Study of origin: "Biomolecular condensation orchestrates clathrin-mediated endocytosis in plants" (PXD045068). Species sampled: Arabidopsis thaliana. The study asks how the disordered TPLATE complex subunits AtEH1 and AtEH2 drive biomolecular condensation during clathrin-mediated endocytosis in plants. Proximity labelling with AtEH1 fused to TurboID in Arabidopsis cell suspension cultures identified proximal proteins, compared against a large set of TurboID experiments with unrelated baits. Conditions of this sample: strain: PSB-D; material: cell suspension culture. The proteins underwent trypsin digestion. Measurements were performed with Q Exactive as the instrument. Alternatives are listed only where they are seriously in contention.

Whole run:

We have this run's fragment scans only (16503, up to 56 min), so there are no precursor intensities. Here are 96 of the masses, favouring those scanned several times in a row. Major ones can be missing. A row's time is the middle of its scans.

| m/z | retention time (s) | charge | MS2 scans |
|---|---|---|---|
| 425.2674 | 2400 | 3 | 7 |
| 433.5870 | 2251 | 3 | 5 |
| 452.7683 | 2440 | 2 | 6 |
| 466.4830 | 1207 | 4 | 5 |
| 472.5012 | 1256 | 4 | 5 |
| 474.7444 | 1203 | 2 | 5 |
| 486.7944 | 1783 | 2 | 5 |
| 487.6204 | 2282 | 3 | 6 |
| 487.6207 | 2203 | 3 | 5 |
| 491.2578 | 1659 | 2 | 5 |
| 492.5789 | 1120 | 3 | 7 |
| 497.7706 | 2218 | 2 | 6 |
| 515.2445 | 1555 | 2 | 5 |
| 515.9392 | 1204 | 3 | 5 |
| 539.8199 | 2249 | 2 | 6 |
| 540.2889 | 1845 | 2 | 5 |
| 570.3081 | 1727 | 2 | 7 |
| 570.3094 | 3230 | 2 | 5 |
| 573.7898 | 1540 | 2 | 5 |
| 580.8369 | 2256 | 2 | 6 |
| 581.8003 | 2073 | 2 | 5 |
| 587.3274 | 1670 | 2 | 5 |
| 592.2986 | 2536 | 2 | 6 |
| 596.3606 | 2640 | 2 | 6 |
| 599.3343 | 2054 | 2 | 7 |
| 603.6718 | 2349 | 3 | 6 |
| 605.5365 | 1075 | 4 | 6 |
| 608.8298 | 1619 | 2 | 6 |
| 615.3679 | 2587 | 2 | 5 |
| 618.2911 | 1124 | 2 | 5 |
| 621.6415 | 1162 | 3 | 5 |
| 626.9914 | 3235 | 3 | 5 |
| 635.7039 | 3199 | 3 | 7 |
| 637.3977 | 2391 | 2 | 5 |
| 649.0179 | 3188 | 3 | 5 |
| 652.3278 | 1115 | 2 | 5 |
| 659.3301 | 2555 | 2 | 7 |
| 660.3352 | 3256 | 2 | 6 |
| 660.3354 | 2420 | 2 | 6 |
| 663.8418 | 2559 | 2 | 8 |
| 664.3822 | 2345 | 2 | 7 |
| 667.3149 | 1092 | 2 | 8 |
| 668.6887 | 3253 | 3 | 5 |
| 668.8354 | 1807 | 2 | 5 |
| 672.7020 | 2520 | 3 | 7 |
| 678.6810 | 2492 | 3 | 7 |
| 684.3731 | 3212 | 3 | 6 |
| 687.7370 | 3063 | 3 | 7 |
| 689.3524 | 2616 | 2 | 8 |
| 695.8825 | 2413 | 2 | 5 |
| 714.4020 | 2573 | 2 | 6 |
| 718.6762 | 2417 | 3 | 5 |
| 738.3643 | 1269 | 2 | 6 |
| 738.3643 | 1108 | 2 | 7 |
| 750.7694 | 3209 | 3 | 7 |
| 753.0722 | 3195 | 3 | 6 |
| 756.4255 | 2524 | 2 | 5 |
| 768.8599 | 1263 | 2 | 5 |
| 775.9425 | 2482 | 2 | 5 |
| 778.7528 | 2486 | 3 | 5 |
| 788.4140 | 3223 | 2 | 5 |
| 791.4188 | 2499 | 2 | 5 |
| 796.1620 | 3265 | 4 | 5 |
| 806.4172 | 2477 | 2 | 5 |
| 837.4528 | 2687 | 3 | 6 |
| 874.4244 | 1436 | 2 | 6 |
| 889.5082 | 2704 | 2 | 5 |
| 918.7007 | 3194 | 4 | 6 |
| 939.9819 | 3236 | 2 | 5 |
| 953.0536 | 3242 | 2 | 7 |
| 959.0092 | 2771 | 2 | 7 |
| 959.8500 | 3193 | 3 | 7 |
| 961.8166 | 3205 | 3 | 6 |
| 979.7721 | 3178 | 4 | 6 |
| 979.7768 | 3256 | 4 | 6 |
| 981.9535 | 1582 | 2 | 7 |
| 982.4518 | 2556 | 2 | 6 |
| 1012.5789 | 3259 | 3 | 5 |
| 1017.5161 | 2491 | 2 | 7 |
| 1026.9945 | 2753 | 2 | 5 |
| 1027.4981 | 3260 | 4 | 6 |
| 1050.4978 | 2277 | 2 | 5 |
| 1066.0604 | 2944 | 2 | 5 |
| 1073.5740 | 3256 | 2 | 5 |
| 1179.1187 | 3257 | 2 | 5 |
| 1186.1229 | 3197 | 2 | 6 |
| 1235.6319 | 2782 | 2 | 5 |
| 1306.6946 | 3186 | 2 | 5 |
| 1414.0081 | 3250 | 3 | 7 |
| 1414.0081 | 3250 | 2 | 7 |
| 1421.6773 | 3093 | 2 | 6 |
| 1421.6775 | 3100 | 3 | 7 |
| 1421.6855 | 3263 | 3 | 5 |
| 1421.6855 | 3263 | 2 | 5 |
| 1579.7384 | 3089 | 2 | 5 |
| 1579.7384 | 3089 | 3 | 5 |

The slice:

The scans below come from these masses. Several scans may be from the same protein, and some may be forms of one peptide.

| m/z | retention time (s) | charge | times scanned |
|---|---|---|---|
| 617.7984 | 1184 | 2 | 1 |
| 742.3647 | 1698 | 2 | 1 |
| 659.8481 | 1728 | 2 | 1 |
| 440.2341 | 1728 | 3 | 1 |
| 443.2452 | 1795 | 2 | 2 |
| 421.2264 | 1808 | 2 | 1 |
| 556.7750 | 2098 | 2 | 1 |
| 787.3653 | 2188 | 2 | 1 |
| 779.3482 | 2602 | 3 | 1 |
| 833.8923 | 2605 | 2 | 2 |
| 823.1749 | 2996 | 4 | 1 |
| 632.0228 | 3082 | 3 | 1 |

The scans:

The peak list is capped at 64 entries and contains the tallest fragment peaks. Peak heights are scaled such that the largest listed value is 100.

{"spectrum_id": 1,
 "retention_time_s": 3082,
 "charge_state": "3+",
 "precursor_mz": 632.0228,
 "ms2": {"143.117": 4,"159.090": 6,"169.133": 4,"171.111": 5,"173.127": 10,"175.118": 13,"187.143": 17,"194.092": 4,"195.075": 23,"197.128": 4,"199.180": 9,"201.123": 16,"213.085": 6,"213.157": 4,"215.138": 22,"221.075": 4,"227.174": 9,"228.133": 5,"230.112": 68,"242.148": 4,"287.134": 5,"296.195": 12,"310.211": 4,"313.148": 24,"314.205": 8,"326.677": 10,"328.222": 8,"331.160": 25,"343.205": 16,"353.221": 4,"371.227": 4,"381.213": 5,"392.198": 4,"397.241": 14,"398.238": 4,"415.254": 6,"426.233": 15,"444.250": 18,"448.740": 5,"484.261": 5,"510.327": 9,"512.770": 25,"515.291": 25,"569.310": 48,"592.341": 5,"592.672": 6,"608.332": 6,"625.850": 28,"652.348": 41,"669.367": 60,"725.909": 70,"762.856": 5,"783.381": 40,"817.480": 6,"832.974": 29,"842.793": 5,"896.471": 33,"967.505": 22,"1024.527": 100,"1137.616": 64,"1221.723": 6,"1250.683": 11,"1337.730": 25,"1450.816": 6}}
Sequence: TQTILSILGAIMHATPAR 99%
Annotation: 143.117 = internal-LG-CO, 171.111 = internal-LG, 173.127 = internal-LS-CO, 175.118 = y1, 187.143 = internal-TI-CO, 197.128 = internal-TI-H2O, 199.180 = internal-IL-CO, 201.123 = internal-LS, 213.085 = b2-NH3, 215.138 = internal-TI, 227.174 = internal-IL, 230.112 = b2, 242.148 = internal-LGA, 296.195 = internal-ILS-H2O, 310.211 = internal-TIL-H2O, 313.148 = b3-H2O, 314.205 = internal-ILS, 326.677 = y6++, 328.222 = internal-TIL, 331.160 = b3, 343.205 = y3, 371.227 = internal-SILG, 392.198 = y7++, 415.254 = internal-TILS, 426.233 = b4-H2O, 444.250 = b4, 448.740 = y8++, 484.261 = y9++, 512.770 = y10++, 515.291 = y5, 569.310 = y11++, 625.850 = y12++, 652.348 = y6, 669.367 = y13++, 725.909 = b14++, 783.381 = y7, 832.974 = y16++, 896.471 = y8, 967.505 = y9, 1024.527 = y10, 1137.616 = y11, 1250.683 = y12, 1337.730 = y13, 1450.816 = b14

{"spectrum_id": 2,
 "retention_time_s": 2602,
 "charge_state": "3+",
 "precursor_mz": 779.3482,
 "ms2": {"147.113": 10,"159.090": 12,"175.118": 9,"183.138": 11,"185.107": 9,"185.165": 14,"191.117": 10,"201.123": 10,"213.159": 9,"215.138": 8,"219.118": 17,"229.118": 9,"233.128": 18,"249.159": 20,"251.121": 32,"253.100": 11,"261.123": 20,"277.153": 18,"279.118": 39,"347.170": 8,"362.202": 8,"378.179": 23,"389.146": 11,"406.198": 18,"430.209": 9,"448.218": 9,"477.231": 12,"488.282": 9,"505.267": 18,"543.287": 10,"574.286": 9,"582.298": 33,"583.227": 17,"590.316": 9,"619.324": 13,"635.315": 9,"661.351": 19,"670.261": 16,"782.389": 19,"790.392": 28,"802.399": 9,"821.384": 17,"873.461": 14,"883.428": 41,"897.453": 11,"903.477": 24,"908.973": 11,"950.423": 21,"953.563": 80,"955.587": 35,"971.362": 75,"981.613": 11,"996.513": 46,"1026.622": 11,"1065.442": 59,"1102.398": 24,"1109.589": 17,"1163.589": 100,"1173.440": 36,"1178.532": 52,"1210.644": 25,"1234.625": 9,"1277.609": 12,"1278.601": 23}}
Sequence: HDAMQSWDMAPYIEAIDSQK 99%
Annotation: 147.113 = y1, 159.090 = W immonium, 362.202 = y3, 389.146 = internal-SWD, 406.198 = internal-YIE, 477.231 = y4, 574.286 = internal-PYIEA, 582.298 = y10++, 583.227 = b5, 590.316 = y5, 661.351 = y6, 670.261 = b6, 790.392 = y7, 903.477 = y8, 971.362 = b8, 1102.398 = b9, 1163.589 = y10, 1173.440 = b10, 1234.625 = y11
Looks chimeric with: AFQTLLTYMGNVAK [z=2] - 347.170 = b3, 448.218 = b4, 488.282 = y5, 619.324 = y6, 782.389 = y7, 883.428 = y8, 996.513 = y9, 1210.644 = y11

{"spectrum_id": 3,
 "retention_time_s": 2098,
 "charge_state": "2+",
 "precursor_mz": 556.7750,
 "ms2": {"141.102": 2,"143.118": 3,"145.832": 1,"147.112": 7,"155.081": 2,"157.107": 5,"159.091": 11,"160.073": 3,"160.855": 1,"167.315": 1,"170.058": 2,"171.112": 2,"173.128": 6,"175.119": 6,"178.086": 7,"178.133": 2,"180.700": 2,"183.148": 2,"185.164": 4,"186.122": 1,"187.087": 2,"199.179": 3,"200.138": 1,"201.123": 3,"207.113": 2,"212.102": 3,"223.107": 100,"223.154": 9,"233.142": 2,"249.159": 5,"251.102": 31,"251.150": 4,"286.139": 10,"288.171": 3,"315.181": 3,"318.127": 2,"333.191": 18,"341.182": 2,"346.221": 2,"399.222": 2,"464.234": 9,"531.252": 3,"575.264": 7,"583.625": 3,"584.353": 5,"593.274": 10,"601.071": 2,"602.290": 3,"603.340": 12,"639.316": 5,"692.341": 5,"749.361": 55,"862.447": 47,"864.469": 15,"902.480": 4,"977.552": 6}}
Sequence: SYLGVEMWK 99%
Annotation: 143.118 = internal-LG-CO, 147.112 = y1, 159.091 = W immonium, 171.112 = internal-LG, 223.107 = a2, 251.102 = b2, 286.139 = internal-GVE, 315.181 = y2-H2O, 318.127 = internal-MW, 333.191 = y2, 399.222 = internal-LGVE, 464.234 = y3, 575.264 = y4-H2O, 593.274 = y4, 692.341 = y5, 749.361 = y6, 862.447 = y7

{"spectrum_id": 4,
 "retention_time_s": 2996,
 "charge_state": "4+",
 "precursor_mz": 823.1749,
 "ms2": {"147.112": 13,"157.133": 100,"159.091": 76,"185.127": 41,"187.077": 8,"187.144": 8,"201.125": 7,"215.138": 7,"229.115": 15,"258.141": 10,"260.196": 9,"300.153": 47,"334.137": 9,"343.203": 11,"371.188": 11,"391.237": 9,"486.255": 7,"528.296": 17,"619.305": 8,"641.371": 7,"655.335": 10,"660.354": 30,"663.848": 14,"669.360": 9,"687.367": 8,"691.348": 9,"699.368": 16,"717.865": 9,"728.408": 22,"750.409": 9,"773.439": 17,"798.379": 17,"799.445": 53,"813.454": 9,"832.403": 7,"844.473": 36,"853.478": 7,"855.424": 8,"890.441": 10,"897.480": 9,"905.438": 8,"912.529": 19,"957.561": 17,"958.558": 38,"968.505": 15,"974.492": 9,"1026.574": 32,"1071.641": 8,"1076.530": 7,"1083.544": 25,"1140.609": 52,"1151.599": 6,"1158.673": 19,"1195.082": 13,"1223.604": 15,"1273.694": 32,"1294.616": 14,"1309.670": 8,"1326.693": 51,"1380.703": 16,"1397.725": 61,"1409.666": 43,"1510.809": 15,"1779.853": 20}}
Sequence: ALDAFTLAVHLDPDNWLAWNNIASLHMIK 99%
Annotation: 147.112 = y1, 157.133 = a2, 159.091 = W immonium, 185.127 = b2, 187.144 = internal-TL-CO, 215.138 = internal-TL, 229.115 = internal-LD, 260.196 = y2, 300.153 = b3, 334.137 = internal-DAF, 371.188 = b4, 391.237 = y3, 528.296 = y4, 619.305 = b6, 641.371 = y5, 655.335 = y11-NH3++, 663.848 = y11++, 699.368 = y12++, 728.408 = y6, 799.445 = y7, 890.441 = b16++, 912.529 = y8, 1026.574 = y9, 1140.609 = y10, 1309.670 = y11-NH3, 1326.693 = y11, 1380.703 = y12-NH3, 1397.725 = y12, 1510.809 = y13, 1779.853 = b16

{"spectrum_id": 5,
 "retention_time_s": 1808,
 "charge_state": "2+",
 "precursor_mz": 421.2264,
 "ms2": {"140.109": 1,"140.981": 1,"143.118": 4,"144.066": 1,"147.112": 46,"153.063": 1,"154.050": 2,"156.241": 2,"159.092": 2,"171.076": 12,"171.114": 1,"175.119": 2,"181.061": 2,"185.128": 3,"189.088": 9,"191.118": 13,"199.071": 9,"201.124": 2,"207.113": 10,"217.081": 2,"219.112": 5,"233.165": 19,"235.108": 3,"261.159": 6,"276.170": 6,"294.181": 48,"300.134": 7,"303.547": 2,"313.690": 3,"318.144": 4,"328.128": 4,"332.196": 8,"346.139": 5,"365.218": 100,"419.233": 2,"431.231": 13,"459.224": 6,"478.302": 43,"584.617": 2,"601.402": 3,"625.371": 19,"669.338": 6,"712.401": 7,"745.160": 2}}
Sequence: ESFIAFK 99%
Annotation: 147.112 = y1, 185.128 = internal-IA, 189.088 = a2, 191.118 = internal-AF-CO, 199.071 = b2-H2O, 207.113 = internal-SF-CO, 217.081 = b2, 219.112 = internal-AF, 233.165 = internal-FI-CO, 235.108 = internal-SF, 261.159 = internal-FI, 276.170 = y2-H2O, 294.181 = y2, 332.196 = internal-FIA, 346.139 = b3-H2O, 365.218 = y3, 459.224 = b4-H2O, 478.302 = y4, 625.371 = y5, 712.401 = y6

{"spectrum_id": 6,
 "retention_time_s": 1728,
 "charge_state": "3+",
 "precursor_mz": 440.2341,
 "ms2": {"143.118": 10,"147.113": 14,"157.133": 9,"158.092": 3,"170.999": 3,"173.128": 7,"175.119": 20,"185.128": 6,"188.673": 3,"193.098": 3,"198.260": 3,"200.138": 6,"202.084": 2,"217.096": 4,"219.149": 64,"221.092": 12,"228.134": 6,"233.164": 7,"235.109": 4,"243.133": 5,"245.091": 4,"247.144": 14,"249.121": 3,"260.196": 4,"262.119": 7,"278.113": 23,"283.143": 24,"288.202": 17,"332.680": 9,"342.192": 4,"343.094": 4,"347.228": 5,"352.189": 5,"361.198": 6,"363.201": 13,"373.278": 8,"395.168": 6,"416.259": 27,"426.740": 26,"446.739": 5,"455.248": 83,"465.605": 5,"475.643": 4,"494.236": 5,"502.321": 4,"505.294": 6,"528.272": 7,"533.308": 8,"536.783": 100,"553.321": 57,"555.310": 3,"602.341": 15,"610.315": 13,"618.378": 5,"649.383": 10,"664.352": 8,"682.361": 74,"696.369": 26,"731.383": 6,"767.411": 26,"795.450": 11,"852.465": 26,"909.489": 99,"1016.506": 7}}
Sequence: VFYGGIEHQLR 99%
Annotation: 158.092 = y1-NH3, 175.119 = y1, 193.098 = internal-YG-CO, 219.149 = a2, 221.092 = internal-YG, 228.134 = internal-GGI, 243.133 = internal-IE, 247.144 = b2, 278.113 = internal-YGG, 288.202 = y2, 332.680 = y5-H2O++, 395.168 = internal-EHQ, 416.259 = y3, 426.740 = y7++, 446.739 = y8-NH3++, 455.248 = y8++, 528.272 = y9-NH3++, 536.783 = y9++, 553.321 = y4, 610.315 = y10++, 664.352 = y5-H2O, 682.361 = y5, 795.450 = y6, 852.465 = y7, 909.489 = y8
Looks chimeric with: IAYWTVK [z=2] - 147.113 = y1, 185.128 = b2, 347.228 = y3, 533.308 = y4, 696.369 = y5, 767.411 = y6

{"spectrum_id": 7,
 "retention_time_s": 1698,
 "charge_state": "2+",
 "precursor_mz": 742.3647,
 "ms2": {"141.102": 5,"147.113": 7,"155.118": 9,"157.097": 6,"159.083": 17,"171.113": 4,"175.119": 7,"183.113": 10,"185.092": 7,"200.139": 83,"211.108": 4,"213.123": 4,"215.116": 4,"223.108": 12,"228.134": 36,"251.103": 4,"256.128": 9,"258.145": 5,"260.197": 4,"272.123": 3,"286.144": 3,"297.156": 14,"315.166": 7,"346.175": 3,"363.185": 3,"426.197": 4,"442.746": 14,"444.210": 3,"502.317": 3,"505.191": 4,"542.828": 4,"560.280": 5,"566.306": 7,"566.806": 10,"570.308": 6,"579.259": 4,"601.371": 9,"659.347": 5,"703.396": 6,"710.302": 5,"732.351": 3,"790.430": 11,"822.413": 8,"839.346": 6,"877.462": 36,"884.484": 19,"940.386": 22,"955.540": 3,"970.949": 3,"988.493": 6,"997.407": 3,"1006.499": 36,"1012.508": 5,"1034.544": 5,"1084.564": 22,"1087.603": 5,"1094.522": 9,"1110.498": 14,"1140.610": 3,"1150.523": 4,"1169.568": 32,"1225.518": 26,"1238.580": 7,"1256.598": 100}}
Sequence: NISYESSSNELIK 99%
Annotation: 147.113 = y1, 200.139 = a2, 211.108 = b2-NH3, 223.108 = internal-SY-CO, 228.134 = b2, 251.103 = internal-SY, 260.197 = y2, 297.156 = b3-H2O, 315.166 = b3, 444.210 = internal-SNEL, 703.396 = y6, 790.430 = y7, 877.462 = y8, 988.493 = y9-H2O, 1006.499 = y9, 1169.568 = y10, 1238.580 = y11-H2O, 1256.598 = y11

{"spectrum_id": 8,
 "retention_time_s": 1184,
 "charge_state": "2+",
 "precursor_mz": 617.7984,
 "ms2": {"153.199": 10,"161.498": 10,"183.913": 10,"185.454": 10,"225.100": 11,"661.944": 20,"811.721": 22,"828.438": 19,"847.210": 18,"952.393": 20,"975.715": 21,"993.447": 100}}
Sequence: LQEEEASSVSR 60%
Annotation: 993.447 = y9

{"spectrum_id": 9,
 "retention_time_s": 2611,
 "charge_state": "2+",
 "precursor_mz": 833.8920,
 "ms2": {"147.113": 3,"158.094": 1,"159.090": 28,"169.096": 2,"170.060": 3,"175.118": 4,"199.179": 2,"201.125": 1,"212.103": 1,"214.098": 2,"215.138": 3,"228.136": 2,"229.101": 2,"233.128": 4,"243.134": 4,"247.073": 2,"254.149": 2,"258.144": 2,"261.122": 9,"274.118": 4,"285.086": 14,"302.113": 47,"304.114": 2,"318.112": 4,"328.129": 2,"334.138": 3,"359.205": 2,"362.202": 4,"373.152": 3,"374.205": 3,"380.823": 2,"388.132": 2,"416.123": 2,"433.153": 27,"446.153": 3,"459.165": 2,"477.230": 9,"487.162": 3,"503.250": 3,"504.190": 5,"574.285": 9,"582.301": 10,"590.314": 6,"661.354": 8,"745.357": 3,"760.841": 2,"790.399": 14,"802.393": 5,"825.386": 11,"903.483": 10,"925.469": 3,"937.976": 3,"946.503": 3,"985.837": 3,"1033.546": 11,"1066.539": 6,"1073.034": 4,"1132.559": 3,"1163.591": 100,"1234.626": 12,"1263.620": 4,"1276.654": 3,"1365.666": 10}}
Against scan 2, the neutral mass is about 669.25 Da lighter. Recurring here: that scan's y4, y5, y6, y7, y8, y10, y10++ and y11. Shifted by that mass: scan 2's b8 to 302.113 (b2 here), b9 to 433.153 (b3 here), b10 to 504.190 (b4 here).
Sequence: WDMAPYIEAIDSQK 99%
Annotation: 147.113 = y1, 159.090 = W immonium, 169.096 = internal-AP, 215.138 = internal-IE-CO, 233.128 = internal-PY-CO, 243.134 = internal-IE, 247.073 = internal-DM, 258.144 = y2-NH3, 261.122 = internal-PY, 274.118 = a2, 302.113 = b2, 318.112 = internal-DMA, 362.202 = y3, 374.205 = internal-PYI, 433.153 = b3, 477.230 = y4, 503.250 = internal-PYIE, 504.190 = b4, 574.285 = internal-PYIEA, 582.301 = y10++, 590.314 = y5, 661.354 = y6, 790.399 = y7, 825.386 = precursor-NH3++, 903.483 = y8, 1066.539 = y9, 1163.591 = y10, 1234.626 = y11, 1365.666 = y12

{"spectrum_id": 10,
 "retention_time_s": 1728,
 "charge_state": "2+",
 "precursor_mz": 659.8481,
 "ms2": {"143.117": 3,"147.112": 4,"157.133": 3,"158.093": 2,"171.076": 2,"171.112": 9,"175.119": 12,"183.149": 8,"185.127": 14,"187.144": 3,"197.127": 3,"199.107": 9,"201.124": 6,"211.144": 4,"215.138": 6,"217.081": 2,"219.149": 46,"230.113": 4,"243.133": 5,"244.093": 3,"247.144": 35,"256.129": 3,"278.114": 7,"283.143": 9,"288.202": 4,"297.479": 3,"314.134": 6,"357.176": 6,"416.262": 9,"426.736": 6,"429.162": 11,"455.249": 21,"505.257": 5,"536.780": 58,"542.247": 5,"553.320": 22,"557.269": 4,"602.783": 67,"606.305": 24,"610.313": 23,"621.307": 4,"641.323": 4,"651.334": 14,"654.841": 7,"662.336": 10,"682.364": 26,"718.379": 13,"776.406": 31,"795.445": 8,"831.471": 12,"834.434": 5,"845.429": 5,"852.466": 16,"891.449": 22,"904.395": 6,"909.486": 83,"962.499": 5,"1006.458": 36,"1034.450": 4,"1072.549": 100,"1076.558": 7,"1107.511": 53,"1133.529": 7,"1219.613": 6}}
Same neutral mass as scan 6, in a different charge state and at about the same time. Recurring here: that scan's y5, y6, y7, y7++, y8, y8++, y9++ and y10++.
Sequence: VFYGGIEHQLR 99%
Annotation: 143.117 = internal-GI-CO, 158.093 = y1-NH3, 171.112 = internal-GI, 175.119 = y1, 215.138 = internal-IE-CO, 219.149 = a2, 243.133 = internal-IE, 247.144 = b2, 278.114 = internal-YGG, 288.202 = y2, 357.176 = internal-GGIE, 416.262 = y3, 426.736 = y7++, 455.249 = y8++, 536.780 = y9++, 553.320 = y4, 610.313 = y10++, 651.334 = precursor-NH3++, 682.364 = y5, 795.445 = y6, 852.466 = y7, 909.486 = y8, 1072.549 = y9, 1219.613 = y10
Looks chimeric with: LPTDDGLTAQMR [z=2] - 211.144 = b2, 505.257 = y4, 542.247 = b5, 606.305 = y5, 776.406 = y7, 1006.458 = y9, 1107.511 = y10

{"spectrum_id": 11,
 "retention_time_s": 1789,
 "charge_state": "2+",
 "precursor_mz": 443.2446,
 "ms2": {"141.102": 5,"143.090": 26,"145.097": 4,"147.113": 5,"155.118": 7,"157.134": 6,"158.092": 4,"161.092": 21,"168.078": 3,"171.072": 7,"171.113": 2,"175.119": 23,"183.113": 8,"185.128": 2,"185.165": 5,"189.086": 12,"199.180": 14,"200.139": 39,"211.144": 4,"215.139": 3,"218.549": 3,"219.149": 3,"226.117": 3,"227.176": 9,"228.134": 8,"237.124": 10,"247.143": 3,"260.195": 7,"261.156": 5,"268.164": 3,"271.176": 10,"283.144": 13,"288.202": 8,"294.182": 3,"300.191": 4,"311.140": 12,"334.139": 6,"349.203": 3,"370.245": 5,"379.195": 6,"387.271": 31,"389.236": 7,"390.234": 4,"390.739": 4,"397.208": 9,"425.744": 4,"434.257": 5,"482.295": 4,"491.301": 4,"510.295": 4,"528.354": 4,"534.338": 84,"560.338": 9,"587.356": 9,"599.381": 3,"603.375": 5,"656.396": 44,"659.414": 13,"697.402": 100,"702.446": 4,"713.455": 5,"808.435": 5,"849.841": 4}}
Sequence: STYFVLR 99%
Annotation: 158.092 = y1-NH3, 161.092 = a2, 175.119 = y1, 189.086 = b2, 219.149 = internal-FV-CO, 247.143 = internal-FV, 271.176 = y2-NH3, 283.144 = internal-YF-CO, 288.202 = y2, 311.140 = internal-YF, 334.139 = b3-H2O, 349.203 = y5++, 370.245 = y3-NH3, 387.271 = y3, 534.338 = y4, 697.402 = y5

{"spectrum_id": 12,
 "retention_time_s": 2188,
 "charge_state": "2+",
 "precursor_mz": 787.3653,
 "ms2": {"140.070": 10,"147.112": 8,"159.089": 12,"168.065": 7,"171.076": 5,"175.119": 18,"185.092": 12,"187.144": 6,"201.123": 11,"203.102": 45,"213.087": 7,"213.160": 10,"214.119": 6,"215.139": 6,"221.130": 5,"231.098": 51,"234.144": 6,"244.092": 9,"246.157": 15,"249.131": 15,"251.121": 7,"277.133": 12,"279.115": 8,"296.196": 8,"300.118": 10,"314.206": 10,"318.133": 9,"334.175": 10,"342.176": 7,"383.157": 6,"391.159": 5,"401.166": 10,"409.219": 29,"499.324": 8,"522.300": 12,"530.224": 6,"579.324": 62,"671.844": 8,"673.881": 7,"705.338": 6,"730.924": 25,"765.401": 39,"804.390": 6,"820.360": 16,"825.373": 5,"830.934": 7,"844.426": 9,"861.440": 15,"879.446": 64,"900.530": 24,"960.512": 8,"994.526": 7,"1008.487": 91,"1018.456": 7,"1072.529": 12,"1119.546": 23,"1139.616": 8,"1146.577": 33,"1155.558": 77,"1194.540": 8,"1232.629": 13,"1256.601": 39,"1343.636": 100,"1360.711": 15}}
Sequence: TESTFENWGLYAR 99%
Annotation: 159.089 = W immonium, 175.119 = y1, 203.102 = a2, 213.087 = b2-H2O, 231.098 = b2, 244.092 = internal-EN, 246.157 = y2, 300.118 = b3-H2O, 318.133 = b3, 334.175 = internal-GLY, 391.159 = internal-FEN, 401.166 = b4-H2O, 409.219 = y3, 522.300 = y4, 579.324 = y5, 765.401 = y6, 879.446 = y7, 1008.487 = y8, 1155.558 = y9, 1256.601 = y10, 1343.636 = y11

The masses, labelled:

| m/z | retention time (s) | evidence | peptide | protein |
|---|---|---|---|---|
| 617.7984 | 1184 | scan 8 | LQEEEASSVSR (uncertain) | MAA3 (A0A178USY8), if the peptide is right |
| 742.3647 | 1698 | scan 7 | NISYESSSNELIK | MJG14.18 |
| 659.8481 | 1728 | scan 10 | VFYGGIEHQLR | TBC1 domain family member 15 (A0A097PKS4) |
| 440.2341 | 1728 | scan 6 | VFYGGIEHQLR | TBC1 domain family member 15 (A0A097PKS4) |
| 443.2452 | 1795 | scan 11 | STYFVLR | MJG14.18 |
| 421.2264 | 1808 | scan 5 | ESFIAFK | MJG14.18 |
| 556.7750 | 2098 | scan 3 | SYLGVEMWK | MJG14.18 |
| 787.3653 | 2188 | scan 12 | TESTFENWGLYAR | MJG14.18 |
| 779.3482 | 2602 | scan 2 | HDAMQSWDMAPYIEAIDSQK | MJG14.18 |
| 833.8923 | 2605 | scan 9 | WDMAPYIEAIDSQK | MJG14.18 |
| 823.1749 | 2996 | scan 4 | ALDAFTLAVHLDPDNWLAWNNIASLHMIK | MJG14.18 |
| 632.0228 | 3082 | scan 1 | TQTILSILGAIMHATPAR | MAA3 (A0A178USY8) |

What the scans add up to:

- Scans 2, 3, 4, 5, 7, 9, 11 and 12: 8 peptides of Protein prenylyltransferase superfamily protein (MJG14.18, F4K5W3). These scans cover residues 397-423, 619-647, 652-658, 719-731, 755-767 and 788-796 of its 877 residues.